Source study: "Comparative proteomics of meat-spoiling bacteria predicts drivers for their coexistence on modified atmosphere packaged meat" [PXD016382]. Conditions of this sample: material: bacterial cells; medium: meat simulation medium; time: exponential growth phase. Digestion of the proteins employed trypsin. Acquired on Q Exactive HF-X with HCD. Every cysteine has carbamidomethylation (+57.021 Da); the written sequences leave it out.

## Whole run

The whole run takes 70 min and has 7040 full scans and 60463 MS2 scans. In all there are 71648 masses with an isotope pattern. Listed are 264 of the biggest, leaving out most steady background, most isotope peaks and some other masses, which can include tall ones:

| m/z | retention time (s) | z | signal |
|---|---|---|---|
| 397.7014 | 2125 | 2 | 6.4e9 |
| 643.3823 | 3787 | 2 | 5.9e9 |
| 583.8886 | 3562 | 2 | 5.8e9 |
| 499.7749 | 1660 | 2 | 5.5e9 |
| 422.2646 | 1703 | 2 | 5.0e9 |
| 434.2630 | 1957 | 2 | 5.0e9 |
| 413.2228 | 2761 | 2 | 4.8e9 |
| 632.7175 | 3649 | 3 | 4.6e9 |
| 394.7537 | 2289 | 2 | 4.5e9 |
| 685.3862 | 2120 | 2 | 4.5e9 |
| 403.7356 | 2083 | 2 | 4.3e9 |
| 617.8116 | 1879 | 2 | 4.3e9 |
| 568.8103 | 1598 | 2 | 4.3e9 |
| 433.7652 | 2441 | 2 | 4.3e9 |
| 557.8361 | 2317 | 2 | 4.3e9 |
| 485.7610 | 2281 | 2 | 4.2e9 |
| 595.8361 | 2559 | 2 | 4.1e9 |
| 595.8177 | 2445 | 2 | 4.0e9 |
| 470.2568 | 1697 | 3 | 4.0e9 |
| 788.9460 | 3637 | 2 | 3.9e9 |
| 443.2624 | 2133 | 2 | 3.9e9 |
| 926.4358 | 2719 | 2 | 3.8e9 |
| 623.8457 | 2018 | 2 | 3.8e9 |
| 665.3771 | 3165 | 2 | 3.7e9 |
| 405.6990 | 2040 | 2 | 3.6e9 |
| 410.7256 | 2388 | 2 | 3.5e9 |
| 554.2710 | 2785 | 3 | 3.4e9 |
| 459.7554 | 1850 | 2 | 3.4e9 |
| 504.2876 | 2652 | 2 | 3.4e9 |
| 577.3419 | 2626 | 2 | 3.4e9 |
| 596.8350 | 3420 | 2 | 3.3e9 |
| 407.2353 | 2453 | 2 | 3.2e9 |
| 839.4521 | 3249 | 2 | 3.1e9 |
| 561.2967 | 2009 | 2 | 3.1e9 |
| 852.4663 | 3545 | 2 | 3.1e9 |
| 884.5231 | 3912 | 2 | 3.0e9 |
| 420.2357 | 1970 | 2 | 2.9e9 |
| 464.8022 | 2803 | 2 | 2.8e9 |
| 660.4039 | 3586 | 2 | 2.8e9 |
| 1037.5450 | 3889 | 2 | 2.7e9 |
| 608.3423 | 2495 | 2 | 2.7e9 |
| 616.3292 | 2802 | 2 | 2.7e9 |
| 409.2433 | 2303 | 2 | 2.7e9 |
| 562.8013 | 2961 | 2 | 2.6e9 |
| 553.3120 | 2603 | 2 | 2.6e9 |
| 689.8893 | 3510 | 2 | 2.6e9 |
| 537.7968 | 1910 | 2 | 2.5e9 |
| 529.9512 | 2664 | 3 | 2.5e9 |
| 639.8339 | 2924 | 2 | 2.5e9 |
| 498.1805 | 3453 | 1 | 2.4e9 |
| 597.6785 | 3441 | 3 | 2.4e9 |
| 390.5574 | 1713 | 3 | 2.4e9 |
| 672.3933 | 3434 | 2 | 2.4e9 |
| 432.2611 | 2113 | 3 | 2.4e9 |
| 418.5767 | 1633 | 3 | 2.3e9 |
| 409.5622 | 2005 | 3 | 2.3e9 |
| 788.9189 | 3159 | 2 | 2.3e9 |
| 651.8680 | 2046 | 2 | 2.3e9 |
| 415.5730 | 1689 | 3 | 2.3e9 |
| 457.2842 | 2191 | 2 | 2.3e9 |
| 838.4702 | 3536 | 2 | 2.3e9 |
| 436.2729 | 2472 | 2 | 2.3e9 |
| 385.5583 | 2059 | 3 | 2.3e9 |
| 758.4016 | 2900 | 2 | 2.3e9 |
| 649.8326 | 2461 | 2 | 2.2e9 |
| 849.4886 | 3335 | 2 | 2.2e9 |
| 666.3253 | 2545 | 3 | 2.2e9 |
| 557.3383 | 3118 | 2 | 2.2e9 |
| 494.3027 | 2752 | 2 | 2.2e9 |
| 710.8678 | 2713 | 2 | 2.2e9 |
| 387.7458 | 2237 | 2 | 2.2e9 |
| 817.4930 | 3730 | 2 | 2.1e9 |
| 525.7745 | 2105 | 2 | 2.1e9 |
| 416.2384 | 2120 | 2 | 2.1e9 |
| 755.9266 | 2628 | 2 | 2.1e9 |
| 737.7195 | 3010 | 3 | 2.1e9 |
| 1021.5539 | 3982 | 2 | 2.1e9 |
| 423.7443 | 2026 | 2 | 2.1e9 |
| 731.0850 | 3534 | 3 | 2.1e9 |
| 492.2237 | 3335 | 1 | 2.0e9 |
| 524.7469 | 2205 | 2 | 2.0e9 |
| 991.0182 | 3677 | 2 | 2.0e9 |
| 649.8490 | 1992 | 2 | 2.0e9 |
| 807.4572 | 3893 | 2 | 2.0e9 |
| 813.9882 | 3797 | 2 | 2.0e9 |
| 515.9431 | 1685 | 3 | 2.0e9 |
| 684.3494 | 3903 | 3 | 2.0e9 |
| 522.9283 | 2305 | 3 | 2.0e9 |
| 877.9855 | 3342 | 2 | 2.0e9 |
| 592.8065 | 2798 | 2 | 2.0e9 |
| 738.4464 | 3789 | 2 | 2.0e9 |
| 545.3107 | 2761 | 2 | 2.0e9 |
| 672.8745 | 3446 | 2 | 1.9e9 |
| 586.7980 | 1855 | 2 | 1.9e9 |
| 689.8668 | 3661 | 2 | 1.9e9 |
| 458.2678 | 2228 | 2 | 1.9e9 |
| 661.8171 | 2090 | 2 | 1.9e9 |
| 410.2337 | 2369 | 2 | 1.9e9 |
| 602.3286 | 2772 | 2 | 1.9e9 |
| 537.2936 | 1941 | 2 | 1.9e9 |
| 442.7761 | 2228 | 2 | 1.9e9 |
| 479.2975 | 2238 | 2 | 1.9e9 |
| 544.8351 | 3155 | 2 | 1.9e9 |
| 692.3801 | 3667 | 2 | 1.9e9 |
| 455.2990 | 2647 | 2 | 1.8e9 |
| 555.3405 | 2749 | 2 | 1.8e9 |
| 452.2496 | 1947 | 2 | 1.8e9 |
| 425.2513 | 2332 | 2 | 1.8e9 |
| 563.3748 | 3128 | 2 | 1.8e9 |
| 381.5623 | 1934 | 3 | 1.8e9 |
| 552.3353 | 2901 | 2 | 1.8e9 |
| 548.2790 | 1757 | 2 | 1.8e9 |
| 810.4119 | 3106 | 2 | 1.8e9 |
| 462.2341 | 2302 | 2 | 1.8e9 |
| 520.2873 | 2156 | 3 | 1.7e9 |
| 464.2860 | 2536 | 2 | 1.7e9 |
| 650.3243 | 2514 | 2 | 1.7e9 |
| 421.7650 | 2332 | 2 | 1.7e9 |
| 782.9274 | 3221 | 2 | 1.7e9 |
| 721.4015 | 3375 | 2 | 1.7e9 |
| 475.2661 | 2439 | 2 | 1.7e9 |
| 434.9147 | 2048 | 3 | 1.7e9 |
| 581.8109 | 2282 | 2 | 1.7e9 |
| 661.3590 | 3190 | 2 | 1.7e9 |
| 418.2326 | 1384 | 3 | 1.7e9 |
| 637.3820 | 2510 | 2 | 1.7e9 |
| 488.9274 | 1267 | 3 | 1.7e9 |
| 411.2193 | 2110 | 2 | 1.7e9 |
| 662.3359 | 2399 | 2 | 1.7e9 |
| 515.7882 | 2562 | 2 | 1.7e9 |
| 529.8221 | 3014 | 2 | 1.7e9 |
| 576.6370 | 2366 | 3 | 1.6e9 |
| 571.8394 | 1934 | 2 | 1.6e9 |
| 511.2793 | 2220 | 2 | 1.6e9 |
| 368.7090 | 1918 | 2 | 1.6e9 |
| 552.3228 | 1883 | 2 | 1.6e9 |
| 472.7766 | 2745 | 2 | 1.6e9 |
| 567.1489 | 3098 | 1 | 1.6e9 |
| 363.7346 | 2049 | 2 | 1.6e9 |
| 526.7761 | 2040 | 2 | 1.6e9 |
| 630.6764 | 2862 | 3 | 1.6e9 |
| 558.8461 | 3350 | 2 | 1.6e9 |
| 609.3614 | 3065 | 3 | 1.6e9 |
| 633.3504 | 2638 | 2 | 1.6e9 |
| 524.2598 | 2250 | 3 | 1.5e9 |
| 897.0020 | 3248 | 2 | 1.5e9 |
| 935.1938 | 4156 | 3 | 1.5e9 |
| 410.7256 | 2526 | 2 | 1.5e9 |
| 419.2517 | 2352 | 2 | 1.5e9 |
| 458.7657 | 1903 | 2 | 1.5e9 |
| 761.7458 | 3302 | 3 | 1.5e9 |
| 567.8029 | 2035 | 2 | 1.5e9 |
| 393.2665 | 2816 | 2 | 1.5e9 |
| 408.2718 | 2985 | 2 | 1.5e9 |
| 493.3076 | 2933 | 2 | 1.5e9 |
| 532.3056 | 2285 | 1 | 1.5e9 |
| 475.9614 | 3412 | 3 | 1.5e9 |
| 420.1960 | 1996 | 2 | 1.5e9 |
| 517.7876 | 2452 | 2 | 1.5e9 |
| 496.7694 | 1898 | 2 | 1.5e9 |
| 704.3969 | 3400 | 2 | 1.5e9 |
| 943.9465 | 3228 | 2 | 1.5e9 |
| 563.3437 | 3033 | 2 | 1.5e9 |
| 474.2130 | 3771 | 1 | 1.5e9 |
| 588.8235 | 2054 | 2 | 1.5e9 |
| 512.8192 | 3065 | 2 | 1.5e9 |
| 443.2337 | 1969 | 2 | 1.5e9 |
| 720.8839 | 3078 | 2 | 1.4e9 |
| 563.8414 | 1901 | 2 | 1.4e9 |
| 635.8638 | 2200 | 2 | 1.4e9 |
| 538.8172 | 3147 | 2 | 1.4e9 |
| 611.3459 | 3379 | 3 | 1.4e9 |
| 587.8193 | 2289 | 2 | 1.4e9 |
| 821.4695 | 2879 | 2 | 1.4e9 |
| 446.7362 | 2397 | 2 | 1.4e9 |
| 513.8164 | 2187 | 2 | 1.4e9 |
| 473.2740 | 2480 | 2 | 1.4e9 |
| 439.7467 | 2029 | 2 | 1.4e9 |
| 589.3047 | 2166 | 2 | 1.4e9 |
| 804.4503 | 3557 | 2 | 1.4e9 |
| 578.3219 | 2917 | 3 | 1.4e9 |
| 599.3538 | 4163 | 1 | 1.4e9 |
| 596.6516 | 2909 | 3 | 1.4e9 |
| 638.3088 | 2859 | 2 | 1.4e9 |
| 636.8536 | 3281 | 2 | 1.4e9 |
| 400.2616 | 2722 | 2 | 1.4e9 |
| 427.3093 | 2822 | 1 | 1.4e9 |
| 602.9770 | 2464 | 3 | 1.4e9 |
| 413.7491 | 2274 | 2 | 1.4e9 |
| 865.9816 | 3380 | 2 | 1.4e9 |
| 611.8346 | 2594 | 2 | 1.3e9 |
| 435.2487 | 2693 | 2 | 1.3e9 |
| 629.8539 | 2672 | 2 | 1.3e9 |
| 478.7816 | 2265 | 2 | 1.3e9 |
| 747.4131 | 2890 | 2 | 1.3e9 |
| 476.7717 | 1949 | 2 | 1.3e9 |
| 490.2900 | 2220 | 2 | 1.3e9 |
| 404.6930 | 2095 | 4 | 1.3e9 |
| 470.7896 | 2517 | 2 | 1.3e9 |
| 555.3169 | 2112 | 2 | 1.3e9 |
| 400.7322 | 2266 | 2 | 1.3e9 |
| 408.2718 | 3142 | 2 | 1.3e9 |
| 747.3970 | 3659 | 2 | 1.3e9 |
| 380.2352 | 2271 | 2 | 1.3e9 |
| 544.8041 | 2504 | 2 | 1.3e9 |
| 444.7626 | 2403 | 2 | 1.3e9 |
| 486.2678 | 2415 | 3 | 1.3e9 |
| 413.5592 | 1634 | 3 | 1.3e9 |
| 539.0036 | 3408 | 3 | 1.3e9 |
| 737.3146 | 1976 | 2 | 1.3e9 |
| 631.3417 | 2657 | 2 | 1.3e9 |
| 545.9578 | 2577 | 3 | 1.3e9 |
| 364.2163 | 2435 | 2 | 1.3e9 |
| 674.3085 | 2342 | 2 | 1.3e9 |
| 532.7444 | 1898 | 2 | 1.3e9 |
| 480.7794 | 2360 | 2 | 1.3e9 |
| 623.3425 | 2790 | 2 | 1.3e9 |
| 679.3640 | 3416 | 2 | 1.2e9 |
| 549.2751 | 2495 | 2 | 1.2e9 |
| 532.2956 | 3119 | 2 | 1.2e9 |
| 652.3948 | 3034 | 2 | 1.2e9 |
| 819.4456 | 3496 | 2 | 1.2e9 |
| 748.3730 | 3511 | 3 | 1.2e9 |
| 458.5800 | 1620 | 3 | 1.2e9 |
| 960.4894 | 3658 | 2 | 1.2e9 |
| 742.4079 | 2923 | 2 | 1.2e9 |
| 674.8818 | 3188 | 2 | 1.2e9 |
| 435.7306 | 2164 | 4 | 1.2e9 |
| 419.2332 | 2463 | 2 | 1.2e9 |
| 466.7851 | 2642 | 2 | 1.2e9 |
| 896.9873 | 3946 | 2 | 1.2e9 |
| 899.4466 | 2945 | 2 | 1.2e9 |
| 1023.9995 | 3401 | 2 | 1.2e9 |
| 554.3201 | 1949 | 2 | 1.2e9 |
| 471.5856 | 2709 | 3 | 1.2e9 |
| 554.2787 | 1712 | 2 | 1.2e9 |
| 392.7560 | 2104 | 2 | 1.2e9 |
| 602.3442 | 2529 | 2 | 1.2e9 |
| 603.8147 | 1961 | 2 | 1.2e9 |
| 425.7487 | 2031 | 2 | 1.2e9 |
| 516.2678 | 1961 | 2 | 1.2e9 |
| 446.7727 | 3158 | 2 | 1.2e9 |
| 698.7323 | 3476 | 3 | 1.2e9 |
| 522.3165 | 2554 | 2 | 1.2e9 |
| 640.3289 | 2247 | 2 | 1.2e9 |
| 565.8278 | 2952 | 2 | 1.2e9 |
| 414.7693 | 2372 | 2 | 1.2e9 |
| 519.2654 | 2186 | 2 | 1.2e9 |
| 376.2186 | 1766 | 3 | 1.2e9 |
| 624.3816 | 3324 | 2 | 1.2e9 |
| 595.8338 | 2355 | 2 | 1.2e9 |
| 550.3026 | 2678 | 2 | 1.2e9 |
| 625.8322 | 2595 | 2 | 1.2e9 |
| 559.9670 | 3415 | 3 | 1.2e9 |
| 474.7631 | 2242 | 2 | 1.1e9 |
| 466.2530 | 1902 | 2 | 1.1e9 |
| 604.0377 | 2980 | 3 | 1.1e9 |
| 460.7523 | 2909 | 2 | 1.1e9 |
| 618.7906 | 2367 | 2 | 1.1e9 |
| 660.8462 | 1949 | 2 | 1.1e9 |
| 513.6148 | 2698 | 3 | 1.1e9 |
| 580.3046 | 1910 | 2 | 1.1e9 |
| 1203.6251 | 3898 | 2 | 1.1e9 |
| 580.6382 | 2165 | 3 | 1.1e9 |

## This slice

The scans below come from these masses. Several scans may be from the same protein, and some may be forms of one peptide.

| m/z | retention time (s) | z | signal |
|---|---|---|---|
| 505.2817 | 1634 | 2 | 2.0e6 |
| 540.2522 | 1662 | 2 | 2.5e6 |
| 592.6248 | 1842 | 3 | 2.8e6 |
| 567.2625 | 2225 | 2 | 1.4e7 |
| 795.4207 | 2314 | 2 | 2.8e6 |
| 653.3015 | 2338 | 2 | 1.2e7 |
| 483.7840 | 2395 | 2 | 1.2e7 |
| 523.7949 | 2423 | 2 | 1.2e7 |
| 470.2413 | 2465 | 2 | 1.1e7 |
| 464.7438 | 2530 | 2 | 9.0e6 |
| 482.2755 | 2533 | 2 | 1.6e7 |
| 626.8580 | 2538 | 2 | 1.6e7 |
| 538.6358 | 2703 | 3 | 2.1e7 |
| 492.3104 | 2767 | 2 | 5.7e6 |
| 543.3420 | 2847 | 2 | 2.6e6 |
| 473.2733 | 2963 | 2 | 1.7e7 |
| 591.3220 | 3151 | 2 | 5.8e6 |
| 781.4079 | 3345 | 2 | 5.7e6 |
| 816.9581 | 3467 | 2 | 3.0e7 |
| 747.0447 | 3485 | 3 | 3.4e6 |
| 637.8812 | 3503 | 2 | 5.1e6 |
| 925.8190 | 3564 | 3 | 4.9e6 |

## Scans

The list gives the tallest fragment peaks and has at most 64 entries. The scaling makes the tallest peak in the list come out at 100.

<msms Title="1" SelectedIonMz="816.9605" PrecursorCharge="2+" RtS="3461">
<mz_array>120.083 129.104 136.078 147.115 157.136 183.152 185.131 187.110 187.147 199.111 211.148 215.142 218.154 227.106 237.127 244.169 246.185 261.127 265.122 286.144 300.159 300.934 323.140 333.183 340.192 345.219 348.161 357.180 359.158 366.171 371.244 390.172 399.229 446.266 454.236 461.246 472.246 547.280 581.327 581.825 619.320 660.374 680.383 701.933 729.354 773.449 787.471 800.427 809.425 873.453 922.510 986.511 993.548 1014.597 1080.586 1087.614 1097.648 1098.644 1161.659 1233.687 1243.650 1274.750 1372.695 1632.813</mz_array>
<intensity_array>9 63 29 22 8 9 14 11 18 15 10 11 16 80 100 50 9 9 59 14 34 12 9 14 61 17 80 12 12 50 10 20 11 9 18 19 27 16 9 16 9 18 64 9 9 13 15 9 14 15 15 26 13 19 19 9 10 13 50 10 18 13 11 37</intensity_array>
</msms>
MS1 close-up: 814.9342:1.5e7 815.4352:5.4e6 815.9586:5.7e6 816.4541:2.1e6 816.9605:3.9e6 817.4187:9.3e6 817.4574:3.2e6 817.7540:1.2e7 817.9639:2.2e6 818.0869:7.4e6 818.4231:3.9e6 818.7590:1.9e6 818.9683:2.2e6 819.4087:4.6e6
Identified fragments: {"147.115": "y1+", "244.169": "y2+", "345.219": "y3+", "787.471": "y7+", "1014.597": "y9+", "1161.659": "y10+", "581.327": "y10++", "1274.750": "y11+", "701.933": "y12++", "359.158": "b3+", "472.246": "b4+", "619.320": "b5+", "129.104": "y1-H2O+", "454.236": "b4-H2O+", "1372.695": "b12-NH3+", "120.083": "imm(F)"}
Best hit: DDKLFNLSLEITPK
Confidence: secure, 99%
Apparently also in the isolation window: TYTLPELPYEYSALEPHIDAK, 3+, precursor 817.42. Ions: y2+ 218.154, b2+ 265.122, y3+ 333.183, b3+ 366.171, y4+ 446.266, y6+ 680.383, y7+ 809.425, y8+ 922.510, y9+ 993.548, y10+ 1080.586, y11+ 1243.650, y14+ 1632.813

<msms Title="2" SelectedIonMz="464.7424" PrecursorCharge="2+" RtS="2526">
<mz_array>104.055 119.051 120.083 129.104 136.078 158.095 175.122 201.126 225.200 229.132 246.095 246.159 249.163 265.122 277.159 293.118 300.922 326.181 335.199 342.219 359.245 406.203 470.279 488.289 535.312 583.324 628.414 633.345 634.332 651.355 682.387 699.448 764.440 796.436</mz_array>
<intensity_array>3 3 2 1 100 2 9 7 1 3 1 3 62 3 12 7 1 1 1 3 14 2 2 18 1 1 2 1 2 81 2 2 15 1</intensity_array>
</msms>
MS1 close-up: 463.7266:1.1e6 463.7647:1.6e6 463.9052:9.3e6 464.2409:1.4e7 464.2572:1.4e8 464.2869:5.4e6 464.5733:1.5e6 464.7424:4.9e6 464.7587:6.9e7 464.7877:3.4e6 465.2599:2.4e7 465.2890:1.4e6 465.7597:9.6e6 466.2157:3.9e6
Identified fragments: {"175.122": "y1+", "246.159": "y2+", "359.245": "y3+", "488.289": "y4+", "651.355": "y5+", "326.181": "y5++", "158.095": "y1-NH3+", "229.132": "y2-NH3+", "342.219": "y3-NH3+", "470.279": "y4-H2O+", "633.345": "y5-H2O+", "634.332": "y5-NH3+", "265.122": "internal YE-CO", "293.118": "internal YE", "406.203": "internal YEI", "120.083": "imm(F)", "136.078": "imm(Y)"}
Best hit: EFYEIAR picked at isotope +1
Confidence: probable, 90%

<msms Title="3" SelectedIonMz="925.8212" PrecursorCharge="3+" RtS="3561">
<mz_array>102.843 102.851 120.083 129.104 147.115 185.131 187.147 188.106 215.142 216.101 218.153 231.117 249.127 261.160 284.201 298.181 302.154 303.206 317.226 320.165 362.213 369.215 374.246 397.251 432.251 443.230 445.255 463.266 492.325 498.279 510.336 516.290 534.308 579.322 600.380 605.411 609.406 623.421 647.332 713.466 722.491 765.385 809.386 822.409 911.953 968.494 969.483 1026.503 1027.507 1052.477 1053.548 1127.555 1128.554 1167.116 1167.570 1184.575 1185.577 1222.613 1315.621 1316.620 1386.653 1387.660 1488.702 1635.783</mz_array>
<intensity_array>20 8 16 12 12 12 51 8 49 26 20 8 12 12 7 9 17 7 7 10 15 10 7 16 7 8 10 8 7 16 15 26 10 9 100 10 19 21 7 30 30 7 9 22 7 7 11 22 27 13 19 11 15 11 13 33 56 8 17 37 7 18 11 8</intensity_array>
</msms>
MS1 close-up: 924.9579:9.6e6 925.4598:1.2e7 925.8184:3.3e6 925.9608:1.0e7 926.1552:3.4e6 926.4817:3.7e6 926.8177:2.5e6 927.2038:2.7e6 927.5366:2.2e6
Identified fragments: {"147.115": "y1+", "261.160": "y2+", "374.246": "y3+", "445.255": "y8++", "911.953": "y16++", "968.494": "y17++", "1053.548": "y19++", "1167.116": "y21++", "216.101": "b2+", "443.230": "b4+", "129.104": "y1-H2O+", "188.106": "a2+", "302.154": "a3+"}
Best hit: NTNLNLGLLSEDMKVDELDSSIINK
Confidence: probable, 90%
Apparently also in the isolation window: TIFTAMGTGFGGEFDVAK, 2+, precursor 924.96. Ions: b2+ 215.142, y2+ 218.153, b3+ 362.213, y4+ 432.251, y5+ 579.322, y7+ 765.385, y8+ 822.409, y9+ 969.483, y10+ 1026.503, b10+ 1027.507, y11+ 1127.555, y12+ 1184.575, y13+ 1315.621, y14+ 1386.653

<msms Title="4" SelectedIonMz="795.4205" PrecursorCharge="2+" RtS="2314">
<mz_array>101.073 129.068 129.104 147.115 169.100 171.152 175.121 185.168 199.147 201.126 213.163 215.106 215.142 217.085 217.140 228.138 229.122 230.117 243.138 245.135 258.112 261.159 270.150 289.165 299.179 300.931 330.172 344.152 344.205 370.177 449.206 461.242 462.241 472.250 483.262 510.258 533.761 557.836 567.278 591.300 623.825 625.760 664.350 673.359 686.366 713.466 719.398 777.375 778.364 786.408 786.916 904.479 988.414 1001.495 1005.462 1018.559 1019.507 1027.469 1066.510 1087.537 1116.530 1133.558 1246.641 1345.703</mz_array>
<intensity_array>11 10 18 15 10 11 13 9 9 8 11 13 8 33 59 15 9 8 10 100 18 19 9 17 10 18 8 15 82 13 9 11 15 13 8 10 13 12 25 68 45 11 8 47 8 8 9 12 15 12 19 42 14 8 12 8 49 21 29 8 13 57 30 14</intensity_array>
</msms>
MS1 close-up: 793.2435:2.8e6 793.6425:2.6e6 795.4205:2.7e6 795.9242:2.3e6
Identified fragments: {"147.115": "y1+", "261.159": "y2+", "1018.559": "y9+", "1133.558": "y10+", "1246.641": "y11+", "623.825": "y11++", "215.106": "b2+", "344.152": "b3+", "129.104": "y1-H2O+", "786.408": "p-H2O++", "786.916": "p-H2O++ 13C"}
Best hit: VDELDSSIINKDNK
Confidence: probable, 90%

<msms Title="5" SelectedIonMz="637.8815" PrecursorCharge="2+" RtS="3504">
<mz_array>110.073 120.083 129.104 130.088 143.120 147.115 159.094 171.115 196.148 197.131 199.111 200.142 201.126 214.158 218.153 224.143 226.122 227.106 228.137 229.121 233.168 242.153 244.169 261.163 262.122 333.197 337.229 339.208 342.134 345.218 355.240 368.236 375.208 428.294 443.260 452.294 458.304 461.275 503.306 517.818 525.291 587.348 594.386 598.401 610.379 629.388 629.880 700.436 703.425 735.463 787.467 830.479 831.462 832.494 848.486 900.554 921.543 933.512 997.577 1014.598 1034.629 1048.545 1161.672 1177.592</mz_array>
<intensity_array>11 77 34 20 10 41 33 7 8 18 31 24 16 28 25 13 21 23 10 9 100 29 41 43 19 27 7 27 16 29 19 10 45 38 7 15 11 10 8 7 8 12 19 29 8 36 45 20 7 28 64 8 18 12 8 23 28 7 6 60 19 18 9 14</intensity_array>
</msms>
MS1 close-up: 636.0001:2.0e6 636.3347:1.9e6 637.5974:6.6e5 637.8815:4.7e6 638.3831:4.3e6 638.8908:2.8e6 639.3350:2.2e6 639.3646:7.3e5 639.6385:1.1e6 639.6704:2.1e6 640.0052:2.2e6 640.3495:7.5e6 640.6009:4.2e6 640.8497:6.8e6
Relative to scan 1, this peptide measures about 358.16 Da lighter. Recurring here: scan 1's y1+, y2+, y3+, y7+, y9+ and y10+. Shifted by that mass: that scan's b5+ to 261.163 (b2+ here).
Identified fragments: {"147.115": "y1+", "244.169": "y2+", "345.218": "y3+", "458.304": "y4+", "587.348": "y5+", "700.436": "y6+", "787.467": "y7+", "900.554": "y8+", "1014.598": "y9+", "1161.672": "y10+", "261.163": "b2+", "375.208": "b3+", "129.104": "y1-H2O+", "130.088": "y1-NH3+", "997.577": "y9-NH3+", "233.168": "a2+", "171.115": "internal TP-CO", "199.111": "internal TP", "200.142": "internal NL-CO", "201.126": "internal LS", "228.137": "internal NL", "262.122": "internal FN", "443.260": "internal LSLE", "120.083": "imm(F)"}
Best hit: LFNLSLEITPK
Confidence: secure, 99%

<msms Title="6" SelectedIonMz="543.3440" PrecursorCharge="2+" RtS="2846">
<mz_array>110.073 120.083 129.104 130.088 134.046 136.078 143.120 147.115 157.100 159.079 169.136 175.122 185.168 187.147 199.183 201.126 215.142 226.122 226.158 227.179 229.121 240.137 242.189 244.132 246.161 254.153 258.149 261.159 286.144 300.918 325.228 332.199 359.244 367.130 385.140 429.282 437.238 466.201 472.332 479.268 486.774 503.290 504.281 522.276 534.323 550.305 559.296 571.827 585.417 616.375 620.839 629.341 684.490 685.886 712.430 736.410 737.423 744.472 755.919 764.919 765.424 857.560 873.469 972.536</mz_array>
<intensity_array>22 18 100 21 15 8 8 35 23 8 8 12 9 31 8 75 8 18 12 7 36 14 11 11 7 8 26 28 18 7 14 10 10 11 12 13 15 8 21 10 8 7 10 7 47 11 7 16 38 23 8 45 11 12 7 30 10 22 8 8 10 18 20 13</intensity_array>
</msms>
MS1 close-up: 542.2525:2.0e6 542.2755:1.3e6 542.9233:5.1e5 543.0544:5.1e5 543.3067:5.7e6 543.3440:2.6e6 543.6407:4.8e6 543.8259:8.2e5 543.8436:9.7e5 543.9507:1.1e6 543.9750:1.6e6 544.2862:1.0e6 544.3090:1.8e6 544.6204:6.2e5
Identified fragments: {"147.115": "y1+", "261.159": "y2+", "503.290": "y4+", "616.375": "y5+", "744.472": "y6+", "857.560": "y7+", "429.282": "y7++", "229.121": "b2+", "712.430": "b6+", "129.104": "y1-H2O+", "130.088": "y1-NH3+", "244.132": "y2-NH3+", "201.126": "a2+"}
Best hit: DILKLELNK
Confidence: probable, 90%

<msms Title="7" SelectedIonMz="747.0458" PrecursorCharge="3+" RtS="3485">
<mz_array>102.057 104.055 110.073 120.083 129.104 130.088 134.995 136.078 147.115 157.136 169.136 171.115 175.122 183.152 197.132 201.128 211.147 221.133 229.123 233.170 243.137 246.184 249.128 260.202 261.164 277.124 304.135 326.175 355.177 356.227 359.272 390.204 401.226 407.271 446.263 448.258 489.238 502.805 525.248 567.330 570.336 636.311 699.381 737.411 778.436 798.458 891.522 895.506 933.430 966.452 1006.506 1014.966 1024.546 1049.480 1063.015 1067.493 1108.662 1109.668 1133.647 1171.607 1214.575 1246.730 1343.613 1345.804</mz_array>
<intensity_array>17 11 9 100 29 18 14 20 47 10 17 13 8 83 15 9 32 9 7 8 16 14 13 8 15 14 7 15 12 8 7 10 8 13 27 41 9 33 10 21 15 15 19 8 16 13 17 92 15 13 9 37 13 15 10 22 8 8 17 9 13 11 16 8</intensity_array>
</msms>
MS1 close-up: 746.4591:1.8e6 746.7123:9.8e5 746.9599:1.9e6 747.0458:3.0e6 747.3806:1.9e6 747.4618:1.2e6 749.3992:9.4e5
Identified fragments: none
Best hit: none found

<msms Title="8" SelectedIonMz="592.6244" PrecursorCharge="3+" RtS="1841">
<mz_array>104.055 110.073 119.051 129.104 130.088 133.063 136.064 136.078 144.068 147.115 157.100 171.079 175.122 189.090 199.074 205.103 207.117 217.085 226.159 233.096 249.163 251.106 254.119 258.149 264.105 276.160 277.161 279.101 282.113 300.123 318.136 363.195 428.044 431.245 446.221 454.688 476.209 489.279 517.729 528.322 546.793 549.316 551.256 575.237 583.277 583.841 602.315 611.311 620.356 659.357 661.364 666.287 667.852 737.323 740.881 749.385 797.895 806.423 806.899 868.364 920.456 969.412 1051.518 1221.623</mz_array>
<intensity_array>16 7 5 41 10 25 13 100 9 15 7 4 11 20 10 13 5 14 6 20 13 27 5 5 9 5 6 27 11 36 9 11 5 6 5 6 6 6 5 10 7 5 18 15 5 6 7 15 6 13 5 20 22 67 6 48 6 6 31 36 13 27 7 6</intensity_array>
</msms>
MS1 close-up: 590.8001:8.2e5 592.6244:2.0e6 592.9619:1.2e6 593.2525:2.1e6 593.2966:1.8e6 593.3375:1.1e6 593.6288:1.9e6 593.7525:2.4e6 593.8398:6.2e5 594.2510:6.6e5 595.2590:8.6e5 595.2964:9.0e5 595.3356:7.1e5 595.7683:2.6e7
Identified fragments: {"147.115": "y1+", "276.160": "y2+", "661.364": "y5+", "489.279": "y8++", "546.793": "y9++", "1221.623": "y10+", "611.311": "y10++", "667.852": "y11++", "749.385": "y12++", "806.899": "y13++", "279.101": "b2+", "129.104": "y1-H2O+", "130.088": "y1-NH3+", "258.149": "y2-H2O+", "797.895": "y13-H2O++", "666.287": "b5-H2O+", "251.106": "a2+", "136.078": "imm(Y)"}
Best hit: YDYLEDTSKKEQEK
Confidence: secure, 99%
Apparently also in the isolation window: DTTMADGMSEK, 2+, precursor 593.25. Ions: b2+ 217.085, b3+ 318.136, y3+ 363.195, y5+ 551.256, y7+ 737.323, y8+ 868.364, y9+ 969.412

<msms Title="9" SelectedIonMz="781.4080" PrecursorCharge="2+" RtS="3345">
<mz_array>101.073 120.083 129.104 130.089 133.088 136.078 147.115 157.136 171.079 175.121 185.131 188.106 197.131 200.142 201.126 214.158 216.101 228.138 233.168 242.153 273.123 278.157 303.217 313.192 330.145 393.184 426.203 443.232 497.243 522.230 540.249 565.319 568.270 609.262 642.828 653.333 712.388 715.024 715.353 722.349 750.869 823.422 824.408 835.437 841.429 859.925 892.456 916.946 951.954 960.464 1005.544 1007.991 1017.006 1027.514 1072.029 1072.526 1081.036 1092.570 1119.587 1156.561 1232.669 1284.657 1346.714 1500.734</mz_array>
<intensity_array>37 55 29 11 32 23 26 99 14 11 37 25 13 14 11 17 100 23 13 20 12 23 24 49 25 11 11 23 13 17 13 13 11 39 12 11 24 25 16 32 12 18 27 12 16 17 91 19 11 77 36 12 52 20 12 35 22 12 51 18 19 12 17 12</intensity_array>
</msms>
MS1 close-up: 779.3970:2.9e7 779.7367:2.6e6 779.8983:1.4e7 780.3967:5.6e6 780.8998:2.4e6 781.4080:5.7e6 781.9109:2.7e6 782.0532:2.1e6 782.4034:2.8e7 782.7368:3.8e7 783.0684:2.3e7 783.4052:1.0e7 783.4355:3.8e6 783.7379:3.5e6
Against scan 3, this peptide measures about 1213.64 Da lighter. Shared peaks include that scan's b2+, b4+ and y1+.
Identified fragments: {"147.115": "y1+", "278.157": "y2+", "393.184": "y3+", "522.230": "y4+", "609.262": "y5+", "722.349": "y6+", "835.437": "y7+", "892.456": "y8+", "1005.544": "y9+", "1119.587": "y10+", "1232.669": "y11+", "1346.714": "y12+", "216.101": "b2+", "330.145": "b3+", "443.232": "b4+", "1284.657": "b12+", "129.104": "y1-H2O+", "130.089": "y1-NH3+", "426.203": "b4-NH3+", "540.249": "b5-NH3+", "653.333": "b6-NH3+", "188.106": "a2+"}
Best hit: NTNLNLGLLSEDMK
Confidence: secure, 99%
Apparently also in the isolation window: AIQLSNAFTDKEWEFFDRK, 3+, precursor 782.40. Ions: b2+ 185.131, y2+ 303.217, b3+ 313.192, y4+ 565.319, y5+ 712.388, y6+ 841.429, y7+ 1027.514, y8+ 1156.561, y11+ 1500.734

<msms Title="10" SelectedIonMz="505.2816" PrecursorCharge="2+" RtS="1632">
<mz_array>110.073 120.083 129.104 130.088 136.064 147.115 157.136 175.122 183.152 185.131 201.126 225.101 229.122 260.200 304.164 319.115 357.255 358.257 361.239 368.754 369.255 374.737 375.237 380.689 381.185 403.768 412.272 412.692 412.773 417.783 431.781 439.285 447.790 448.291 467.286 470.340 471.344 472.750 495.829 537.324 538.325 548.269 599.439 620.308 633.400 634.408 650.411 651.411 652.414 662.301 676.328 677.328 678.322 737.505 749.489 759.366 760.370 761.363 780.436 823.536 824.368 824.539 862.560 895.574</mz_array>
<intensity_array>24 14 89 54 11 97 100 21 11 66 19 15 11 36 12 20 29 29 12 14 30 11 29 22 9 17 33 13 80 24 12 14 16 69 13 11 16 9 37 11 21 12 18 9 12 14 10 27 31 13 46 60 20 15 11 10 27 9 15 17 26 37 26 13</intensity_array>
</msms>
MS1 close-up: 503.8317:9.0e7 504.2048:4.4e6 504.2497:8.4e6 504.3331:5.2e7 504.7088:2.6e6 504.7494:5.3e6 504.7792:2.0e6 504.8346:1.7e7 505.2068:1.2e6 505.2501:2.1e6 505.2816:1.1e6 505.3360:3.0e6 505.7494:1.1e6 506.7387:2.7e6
Identified fragments: none
Best hit: no peptide assigned

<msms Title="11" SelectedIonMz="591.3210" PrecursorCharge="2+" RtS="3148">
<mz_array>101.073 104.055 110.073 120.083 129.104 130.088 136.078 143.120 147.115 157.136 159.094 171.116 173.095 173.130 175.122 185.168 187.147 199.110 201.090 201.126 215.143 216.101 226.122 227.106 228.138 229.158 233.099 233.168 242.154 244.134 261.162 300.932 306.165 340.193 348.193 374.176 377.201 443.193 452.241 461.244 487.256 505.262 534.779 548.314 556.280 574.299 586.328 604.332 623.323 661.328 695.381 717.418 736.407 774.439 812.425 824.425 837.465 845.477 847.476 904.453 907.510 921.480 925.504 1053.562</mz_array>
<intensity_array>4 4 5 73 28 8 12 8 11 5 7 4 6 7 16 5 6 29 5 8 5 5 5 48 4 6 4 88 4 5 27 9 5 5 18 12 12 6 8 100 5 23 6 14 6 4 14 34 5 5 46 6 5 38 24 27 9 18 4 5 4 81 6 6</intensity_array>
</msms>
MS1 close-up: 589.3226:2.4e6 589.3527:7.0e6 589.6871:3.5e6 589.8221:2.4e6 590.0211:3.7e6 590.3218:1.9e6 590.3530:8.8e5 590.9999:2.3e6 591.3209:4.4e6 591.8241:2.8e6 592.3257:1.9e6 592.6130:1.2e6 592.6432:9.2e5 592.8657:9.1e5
Identified fragments: {"147.115": "y1+", "348.193": "y3+", "548.314": "y5+", "695.381": "y6+", "824.425": "y7+", "461.244": "y8++", "534.779": "y9++", "261.162": "b2+", "487.256": "b4+", "921.480": "b8+", "129.104": "y1-H2O+", "130.088": "y1-NH3+", "244.134": "y2-NH3+", "904.453": "y8-NH3+", "452.241": "y8-H2O++", "233.168": "a2+", "173.130": "internal SI-CO", "199.110": "internal PE-CO", "201.126": "internal SI", "227.106": "internal PE", "374.176": "internal FPE", "574.299": "internal PEFSI", "661.328": "internal PEFSIS", "120.083": "imm(F)"}
Best hit: IFPEFSISNK
Confidence: secure, 99%

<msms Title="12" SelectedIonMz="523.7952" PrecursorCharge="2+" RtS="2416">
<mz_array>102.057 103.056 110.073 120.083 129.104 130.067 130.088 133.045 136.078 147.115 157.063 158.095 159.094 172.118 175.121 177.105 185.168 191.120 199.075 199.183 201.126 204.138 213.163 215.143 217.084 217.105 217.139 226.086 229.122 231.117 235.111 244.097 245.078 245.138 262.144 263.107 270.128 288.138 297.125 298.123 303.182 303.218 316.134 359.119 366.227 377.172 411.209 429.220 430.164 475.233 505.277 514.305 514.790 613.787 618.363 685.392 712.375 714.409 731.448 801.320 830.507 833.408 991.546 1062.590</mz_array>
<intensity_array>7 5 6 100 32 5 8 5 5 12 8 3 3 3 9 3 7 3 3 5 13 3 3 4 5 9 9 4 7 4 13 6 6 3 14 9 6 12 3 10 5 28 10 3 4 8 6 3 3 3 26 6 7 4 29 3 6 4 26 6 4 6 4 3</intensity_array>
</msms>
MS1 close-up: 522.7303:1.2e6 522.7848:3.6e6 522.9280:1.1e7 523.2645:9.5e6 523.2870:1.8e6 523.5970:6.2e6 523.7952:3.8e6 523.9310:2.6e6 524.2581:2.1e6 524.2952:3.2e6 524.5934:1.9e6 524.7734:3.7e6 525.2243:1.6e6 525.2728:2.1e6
Identified fragments: {"175.121": "y1+", "303.218": "y2+", "505.277": "y4+", "618.363": "y5+", "731.448": "y6+", "366.227": "y6++", "316.134": "b2+", "429.220": "b3+", "158.095": "y1-NH3+", "298.123": "b2-H2O+", "411.209": "b3-H2O+", "102.057": "a1+", "288.138": "a2+", "514.790": "p-H2O++", "159.094": "imm(W)"}
Best hit: EWLISDKR
Confidence: secure, 98%

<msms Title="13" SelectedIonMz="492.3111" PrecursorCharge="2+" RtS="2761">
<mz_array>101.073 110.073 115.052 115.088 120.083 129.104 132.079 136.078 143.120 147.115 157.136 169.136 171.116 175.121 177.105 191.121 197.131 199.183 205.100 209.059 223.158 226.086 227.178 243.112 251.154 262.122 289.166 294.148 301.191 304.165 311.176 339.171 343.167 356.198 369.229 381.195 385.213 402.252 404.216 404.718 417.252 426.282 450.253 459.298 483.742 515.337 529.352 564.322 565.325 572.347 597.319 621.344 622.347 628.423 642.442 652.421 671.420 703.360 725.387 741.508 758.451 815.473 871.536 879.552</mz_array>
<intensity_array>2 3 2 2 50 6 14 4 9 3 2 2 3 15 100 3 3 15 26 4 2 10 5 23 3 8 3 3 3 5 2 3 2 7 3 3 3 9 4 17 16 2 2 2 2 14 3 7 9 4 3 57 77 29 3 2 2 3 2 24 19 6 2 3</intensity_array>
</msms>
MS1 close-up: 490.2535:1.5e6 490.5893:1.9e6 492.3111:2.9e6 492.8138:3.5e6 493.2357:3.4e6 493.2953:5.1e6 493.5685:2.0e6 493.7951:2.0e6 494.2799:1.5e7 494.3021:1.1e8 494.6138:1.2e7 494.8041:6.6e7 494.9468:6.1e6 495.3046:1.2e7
Identified fragments: {"175.121": "y1+", "289.166": "y2+", "402.252": "y3+", "515.337": "y4+", "628.423": "y5+", "741.508": "y6+", "243.112": "b2+", "356.198": "b3+", "226.086": "b2-NH3+", "339.171": "b3-NH3+", "101.073": "imm(Q)"}
Best hit: NQILLLNR
Confidence: secure, 99%
Apparently also in the isolation window: GLGDAILQAK, 2+, precursor 493.30. Ions: y1+ 147.115, b2+ 171.116, b4+ 343.167, y4+ 459.298, y7+ 758.451, y8+ 815.473

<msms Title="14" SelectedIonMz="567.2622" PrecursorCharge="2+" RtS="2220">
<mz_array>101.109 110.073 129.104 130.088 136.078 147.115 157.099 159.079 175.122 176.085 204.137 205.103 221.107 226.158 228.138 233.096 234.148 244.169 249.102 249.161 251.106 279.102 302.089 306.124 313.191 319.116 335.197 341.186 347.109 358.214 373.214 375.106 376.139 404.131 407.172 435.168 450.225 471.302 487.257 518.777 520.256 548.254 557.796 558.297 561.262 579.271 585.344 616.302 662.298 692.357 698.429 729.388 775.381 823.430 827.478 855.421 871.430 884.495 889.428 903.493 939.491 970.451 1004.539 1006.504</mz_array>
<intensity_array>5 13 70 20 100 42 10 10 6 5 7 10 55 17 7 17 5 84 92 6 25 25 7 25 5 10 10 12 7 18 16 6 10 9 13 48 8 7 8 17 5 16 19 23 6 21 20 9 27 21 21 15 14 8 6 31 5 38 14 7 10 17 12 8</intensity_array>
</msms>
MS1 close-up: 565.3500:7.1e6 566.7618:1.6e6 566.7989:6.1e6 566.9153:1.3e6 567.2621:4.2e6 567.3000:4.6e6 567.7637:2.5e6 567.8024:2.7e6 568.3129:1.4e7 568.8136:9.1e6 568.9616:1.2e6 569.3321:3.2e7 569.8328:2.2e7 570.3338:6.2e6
Compared with scan 8, this peptide measures about 642.34 Da lighter. Recurring here: scan 8's b2+ and y1+. Moved by the same mass: scan 8's y10+ to 579.271 (y5+ here).
Identified fragments: {"147.115": "y1+", "234.148": "y2+", "335.197": "y3+", "450.225": "y4+", "579.271": "y5+", "692.357": "y6+", "855.421": "y7+", "970.451": "y8+", "279.102": "b2+", "129.104": "y1-H2O+", "130.088": "y1-NH3+", "561.262": "y5-H2O+", "251.106": "a2+", "101.109": "imm(K)", "136.078": "imm(Y)"}
Best hit: YDYLEDTSK
Confidence: secure, 99%

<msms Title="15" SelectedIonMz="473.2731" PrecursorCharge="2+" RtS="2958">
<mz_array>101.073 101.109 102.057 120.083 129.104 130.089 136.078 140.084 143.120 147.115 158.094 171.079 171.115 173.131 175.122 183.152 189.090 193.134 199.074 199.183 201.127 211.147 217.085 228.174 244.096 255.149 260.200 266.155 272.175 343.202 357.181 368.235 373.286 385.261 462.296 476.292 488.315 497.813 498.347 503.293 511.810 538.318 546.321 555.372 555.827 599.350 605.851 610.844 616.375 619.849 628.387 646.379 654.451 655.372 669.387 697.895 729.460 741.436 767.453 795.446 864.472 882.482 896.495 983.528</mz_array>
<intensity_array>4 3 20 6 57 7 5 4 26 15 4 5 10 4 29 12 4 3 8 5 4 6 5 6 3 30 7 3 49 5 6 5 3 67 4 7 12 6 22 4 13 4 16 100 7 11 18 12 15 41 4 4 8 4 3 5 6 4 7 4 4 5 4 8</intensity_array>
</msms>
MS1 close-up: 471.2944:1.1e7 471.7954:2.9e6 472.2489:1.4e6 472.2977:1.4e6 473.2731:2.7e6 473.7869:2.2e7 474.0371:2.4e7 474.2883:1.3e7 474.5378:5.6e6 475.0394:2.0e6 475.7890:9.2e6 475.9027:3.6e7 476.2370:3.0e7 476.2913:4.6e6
Identified fragments: {"147.115": "y1+", "260.200": "y2+", "373.286": "y3+", "488.315": "y4+", "616.375": "y5+", "729.460": "y6+", "217.085": "b2+", "129.104": "y1-H2O+", "130.089": "y1-NH3+", "599.350": "y5-NH3+", "199.074": "b2-H2O+", "102.057": "a1+", "189.090": "a2+", "101.073": "imm(Q)", "101.109": "imm(K)"}
Best hit: ESIQDLIK
Confidence: probable, 90%
Apparently also in the isolation window: KVDEIRPLASEVGILPR, 4+, precursor 473.79. Ions: y1+ 175.122, b2+ 228.174, y2+ 272.175, b3+ 343.202, y3+ 385.261, y4+ 498.347, y5+ 555.372, b6+ 741.436

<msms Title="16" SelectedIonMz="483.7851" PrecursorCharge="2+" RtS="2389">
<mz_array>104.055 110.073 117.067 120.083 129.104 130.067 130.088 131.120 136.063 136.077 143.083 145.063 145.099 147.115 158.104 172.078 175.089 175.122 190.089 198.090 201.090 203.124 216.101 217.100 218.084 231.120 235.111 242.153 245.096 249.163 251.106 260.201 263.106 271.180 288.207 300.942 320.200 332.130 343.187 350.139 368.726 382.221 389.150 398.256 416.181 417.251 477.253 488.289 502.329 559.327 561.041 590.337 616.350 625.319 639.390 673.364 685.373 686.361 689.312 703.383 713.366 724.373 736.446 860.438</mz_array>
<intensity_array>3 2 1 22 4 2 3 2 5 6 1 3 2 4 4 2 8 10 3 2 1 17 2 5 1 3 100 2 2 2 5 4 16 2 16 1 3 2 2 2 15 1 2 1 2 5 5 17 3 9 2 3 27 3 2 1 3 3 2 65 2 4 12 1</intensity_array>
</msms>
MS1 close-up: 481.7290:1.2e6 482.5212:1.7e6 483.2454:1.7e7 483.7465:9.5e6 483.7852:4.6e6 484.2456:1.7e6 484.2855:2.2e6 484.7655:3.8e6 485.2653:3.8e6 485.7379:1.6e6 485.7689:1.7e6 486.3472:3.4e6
Identified fragments: {"147.115": "y1+", "260.201": "y2+", "502.329": "y4+", "639.390": "y5+", "320.200": "y5++", "736.446": "y6+", "368.726": "y6++", "231.120": "b2+", "129.104": "y1-H2O+", "130.088": "y1-NH3+", "203.124": "a2+", "104.055": "imm(M)", "110.073": "imm(H)"}
Best hit: MVPHIEIK
Confidence: secure, 99%
Apparently also in the isolation window: DFSGAAELR, 2+, precursor 483.24. Ions: y1+ 175.122, b2+ 263.106, y2+ 288.207, b3+ 350.139, y3+ 417.251, y4+ 488.289, y5+ 559.327, y6+ 616.350, y7+ 703.383

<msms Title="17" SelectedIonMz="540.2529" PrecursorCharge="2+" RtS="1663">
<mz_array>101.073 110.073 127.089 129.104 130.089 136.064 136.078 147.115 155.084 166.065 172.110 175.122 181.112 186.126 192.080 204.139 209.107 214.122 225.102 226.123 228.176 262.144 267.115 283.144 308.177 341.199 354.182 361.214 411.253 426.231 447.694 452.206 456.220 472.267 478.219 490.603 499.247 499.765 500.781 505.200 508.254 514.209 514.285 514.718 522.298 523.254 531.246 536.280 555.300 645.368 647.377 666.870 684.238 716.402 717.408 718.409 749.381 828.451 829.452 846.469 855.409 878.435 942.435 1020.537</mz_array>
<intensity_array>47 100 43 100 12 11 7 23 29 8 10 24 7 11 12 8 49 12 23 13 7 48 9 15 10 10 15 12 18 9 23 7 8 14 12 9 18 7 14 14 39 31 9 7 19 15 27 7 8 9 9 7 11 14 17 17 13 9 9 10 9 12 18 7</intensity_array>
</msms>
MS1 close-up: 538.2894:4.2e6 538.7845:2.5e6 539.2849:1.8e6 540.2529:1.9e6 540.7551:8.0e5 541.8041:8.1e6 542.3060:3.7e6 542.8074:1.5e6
Identified fragments: {"147.115": "y1+", "942.435": "y8+", "225.102": "b2+", "130.089": "y1-NH3+", "531.246": "p-H2O++", "110.073": "imm(H)"}
Best hit: HSADFEM[+15.9949]VK
Confidence: probable, 90%

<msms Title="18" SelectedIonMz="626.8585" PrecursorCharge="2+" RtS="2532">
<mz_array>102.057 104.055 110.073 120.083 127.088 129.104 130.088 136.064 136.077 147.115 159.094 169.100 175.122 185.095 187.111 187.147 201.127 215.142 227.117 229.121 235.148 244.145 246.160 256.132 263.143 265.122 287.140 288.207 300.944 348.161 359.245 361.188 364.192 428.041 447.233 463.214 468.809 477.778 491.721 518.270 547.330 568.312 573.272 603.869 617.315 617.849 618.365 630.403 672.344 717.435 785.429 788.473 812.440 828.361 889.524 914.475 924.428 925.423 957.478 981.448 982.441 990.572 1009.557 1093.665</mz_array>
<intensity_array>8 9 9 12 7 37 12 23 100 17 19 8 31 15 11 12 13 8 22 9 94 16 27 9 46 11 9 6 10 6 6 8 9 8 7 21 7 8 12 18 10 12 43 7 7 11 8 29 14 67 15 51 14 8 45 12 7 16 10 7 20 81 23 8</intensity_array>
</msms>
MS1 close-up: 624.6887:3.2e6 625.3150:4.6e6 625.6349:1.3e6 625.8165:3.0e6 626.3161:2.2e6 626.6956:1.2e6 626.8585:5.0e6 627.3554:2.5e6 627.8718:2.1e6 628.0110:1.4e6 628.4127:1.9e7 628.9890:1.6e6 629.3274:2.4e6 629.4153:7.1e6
Identified fragments: {"175.122": "y1+", "288.207": "y2+", "359.245": "y3+", "630.403": "y6+", "717.435": "y7+", "788.473": "y8+", "889.524": "y9+", "990.572": "y10+", "263.143": "b2+", "364.192": "b3+", "568.312": "y11-H2O++", "447.233": "b4-H2O+", "518.270": "b5-H2O+", "235.148": "a2+", "617.849": "p-H2O++", "187.147": "internal TL-CO", "215.142": "internal TL", "265.122": "internal YT", "136.077": "imm(Y)"}
Best hit: VYTTASGTLALR
Confidence: secure, 99%

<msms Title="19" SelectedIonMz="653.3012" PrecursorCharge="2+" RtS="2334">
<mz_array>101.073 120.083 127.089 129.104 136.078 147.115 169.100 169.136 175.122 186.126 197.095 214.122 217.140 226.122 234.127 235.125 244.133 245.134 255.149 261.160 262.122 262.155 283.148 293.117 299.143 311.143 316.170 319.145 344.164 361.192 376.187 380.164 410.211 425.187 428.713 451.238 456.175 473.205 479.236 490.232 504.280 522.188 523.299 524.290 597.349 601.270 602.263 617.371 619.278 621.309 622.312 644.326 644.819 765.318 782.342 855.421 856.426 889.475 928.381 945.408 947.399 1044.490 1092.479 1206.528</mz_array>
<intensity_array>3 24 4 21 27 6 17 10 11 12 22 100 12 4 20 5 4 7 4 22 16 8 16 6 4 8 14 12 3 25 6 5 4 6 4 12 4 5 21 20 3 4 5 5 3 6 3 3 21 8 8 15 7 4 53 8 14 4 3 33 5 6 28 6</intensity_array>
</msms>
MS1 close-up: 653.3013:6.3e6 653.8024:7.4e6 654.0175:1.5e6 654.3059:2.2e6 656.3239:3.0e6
Identified fragments: {"147.115": "y1+", "261.160": "y2+", "376.187": "y3+", "490.232": "y4+", "619.278": "y5+", "782.342": "y6+", "945.408": "y7+", "473.205": "y7++", "1092.479": "y8+", "1206.528": "y9+", "214.122": "b2+", "361.192": "b3+", "129.104": "y1-H2O+", "244.133": "y2-NH3+", "601.270": "y5-H2O+", "765.318": "y6-NH3+", "928.381": "y7-NH3+", "197.095": "b2-NH3+", "344.164": "b3-NH3+", "186.126": "a2+", "234.127": "internal NF-CO", "262.122": "internal NF", "283.148": "internal FY-CO", "293.117": "internal YE", "311.143": "internal FY", "425.187": "internal NFY", "522.188": "internal YEND", "120.083": "imm(F)", "136.078": "imm(Y)"}
Best hit: VNFYYENDNK
Confidence: secure, 99%

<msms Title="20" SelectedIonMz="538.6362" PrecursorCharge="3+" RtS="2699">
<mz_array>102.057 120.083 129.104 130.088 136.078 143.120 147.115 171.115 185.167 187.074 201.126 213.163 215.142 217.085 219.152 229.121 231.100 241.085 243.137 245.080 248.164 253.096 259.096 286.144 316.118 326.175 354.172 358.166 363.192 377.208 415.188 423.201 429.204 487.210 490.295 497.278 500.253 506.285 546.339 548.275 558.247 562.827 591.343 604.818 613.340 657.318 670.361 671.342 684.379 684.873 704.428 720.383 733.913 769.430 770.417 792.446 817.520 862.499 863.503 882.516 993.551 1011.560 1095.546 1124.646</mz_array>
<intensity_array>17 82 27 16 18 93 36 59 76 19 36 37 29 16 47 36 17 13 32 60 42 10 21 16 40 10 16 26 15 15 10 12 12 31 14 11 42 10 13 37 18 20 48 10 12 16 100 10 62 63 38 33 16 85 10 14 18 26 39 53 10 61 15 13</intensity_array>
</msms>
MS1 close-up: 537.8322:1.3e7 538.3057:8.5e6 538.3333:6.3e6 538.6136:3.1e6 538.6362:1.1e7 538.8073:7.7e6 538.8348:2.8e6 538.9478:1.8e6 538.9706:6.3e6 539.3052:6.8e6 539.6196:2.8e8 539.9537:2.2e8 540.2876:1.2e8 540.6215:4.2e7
Identified fragments: {"147.115": "y1+", "684.379": "y12++", "733.913": "y13++", "130.088": "y1-NH3+", "219.152": "a2+", "120.083": "imm(F)", "136.078": "imm(Y)"}
Best hit: FVYRPEYLATAGVK
Confidence: uncertain, 60%

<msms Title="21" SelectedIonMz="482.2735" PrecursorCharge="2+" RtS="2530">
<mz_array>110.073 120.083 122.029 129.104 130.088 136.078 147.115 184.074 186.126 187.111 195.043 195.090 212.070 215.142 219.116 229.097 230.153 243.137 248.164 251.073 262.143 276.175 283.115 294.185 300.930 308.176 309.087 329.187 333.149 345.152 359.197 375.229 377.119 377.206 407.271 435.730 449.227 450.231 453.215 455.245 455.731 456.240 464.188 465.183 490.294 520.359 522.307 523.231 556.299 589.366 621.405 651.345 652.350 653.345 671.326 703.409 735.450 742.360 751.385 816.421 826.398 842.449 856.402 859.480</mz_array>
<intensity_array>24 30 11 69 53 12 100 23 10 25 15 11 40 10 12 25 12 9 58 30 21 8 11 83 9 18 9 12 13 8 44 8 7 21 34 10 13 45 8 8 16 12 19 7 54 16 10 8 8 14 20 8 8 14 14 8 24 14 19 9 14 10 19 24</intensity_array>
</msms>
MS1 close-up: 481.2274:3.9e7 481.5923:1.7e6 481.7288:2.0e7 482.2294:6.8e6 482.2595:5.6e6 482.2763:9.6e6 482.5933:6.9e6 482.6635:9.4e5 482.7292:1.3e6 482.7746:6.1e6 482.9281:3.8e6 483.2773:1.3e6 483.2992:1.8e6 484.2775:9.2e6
Identified fragments: {"147.115": "y1+", "294.185": "y2+", "407.271": "y3+", "520.359": "y4+", "621.405": "y5+", "735.450": "y6+", "229.097": "b2+", "129.104": "y1-H2O+", "130.088": "y1-NH3+", "276.175": "y2-H2O+", "212.070": "b2-NH3+", "652.350": "b6-H2O+", "329.187": "internal NTL", "120.083": "imm(F)"}
Best hit: NNNTLIFK
Confidence: secure, 99%

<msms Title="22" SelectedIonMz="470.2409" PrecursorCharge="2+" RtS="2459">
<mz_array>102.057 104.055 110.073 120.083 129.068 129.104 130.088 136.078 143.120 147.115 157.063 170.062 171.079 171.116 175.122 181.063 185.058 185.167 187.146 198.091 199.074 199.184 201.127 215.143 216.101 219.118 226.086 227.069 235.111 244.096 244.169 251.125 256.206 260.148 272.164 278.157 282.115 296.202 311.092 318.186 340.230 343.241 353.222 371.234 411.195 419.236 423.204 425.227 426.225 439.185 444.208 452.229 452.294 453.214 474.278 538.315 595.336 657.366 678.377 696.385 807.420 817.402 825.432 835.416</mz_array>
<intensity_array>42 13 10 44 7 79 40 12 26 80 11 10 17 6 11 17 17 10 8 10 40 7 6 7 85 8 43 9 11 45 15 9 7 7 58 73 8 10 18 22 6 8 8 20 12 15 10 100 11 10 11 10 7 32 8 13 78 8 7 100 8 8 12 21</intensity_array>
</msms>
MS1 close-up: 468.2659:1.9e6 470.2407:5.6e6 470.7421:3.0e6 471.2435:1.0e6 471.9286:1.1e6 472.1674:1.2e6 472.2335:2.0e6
Identified fragments: {"147.115": "y1+", "278.157": "y2+", "425.227": "y3+", "538.315": "y4+", "595.336": "y5+", "696.385": "y6+", "825.432": "y7+", "244.096": "b2+", "129.104": "y1-H2O+", "130.088": "y1-NH3+", "260.148": "y2-H2O+", "678.377": "y6-H2O+", "807.420": "y7-H2O+", "226.086": "b2-H2O+", "227.069": "b2-NH3+", "216.101": "a2+", "143.120": "internal GI-CO", "171.116": "internal GI", "272.164": "internal TGI", "318.186": "internal GIF", "419.236": "internal TGIF", "102.057": "imm(E)", "104.055": "imm(M)", "120.083": "imm(F)"}
Best hit: NETGIFMK
Confidence: secure, 99%

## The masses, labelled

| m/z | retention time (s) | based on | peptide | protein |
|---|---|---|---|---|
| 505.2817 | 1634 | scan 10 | unknown | - |
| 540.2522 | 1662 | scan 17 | HSADFEM[+15.9949]VK | nhaK |
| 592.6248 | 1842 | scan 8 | YDYLEDTSKKEQEK | Uncharacterized protein (A0A291BW23) |
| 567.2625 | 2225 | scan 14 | YDYLEDTSK | Uncharacterized protein (A0A291BW23) |
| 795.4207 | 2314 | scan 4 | VDELDSSIINKDNK | Uncharacterized protein (A0A291BW23) |
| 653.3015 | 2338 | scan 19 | VNFYYENDNK | Uncharacterized protein (A0A291BW23) |
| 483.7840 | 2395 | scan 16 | MVPHIEIK | Uncharacterized protein (A0A291BW23) |
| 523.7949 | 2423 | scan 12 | EWLISDKR | Uncharacterized protein (A0A291BW23) |
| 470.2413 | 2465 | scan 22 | NETGIFMK | Uncharacterized protein (A0A291BW23) |
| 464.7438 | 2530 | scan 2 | EFYEIAR picked at isotope +1 | - |
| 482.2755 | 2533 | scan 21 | NNNTLIFK | Uncharacterized protein (A0A291BW23) |
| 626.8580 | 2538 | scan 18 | VYTTASGTLALR | Uncharacterized protein (A0A291BW23) |
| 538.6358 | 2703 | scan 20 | FVYRPEYLATAGVK (uncertain) | Uncharacterized protein (A0A291BW23), if the peptide is right |
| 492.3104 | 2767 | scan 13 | NQILLLNR | 8-oxo-dGTP diphosphatase (A0A1D2LEI1) |
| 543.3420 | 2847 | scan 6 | DILKLELNK | Uncharacterized protein (A0A291BW23) |
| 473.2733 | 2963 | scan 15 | ESIQDLIK | Uncharacterized protein (A0A291BW23) |
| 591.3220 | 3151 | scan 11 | IFPEFSISNK | Uncharacterized protein (A0A291BW23) |
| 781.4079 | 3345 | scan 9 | NTNLNLGLLSEDMK | Uncharacterized protein (A0A291BW23) |
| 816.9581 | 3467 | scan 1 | DDKLFNLSLEITPK | Uncharacterized protein (A0A291BW23) |
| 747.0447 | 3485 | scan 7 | unknown | - |
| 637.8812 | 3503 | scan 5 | LFNLSLEITPK | Uncharacterized protein (A0A291BW23) |
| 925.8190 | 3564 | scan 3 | NTNLNLGLLSEDMKVDELDSSIINK | Uncharacterized protein (A0A291BW23) |

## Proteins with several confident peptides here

- Scans 1, 3, 4, 5, 6, 8, 9, 11, 12, 14, 15, 16, 18, 19, 21 and 22: 16 peptides of Uncharacterized protein (CNY62_02905, A0A291BW23). These scans cover residues 11-19, 60-69, 222-233, 286-293, 519-546, 598-607, 706-719, 910-917, 934-947, 957-964, 997-1004 and 1026-1033 of its 1141 residues. Scan 20 may belong here too.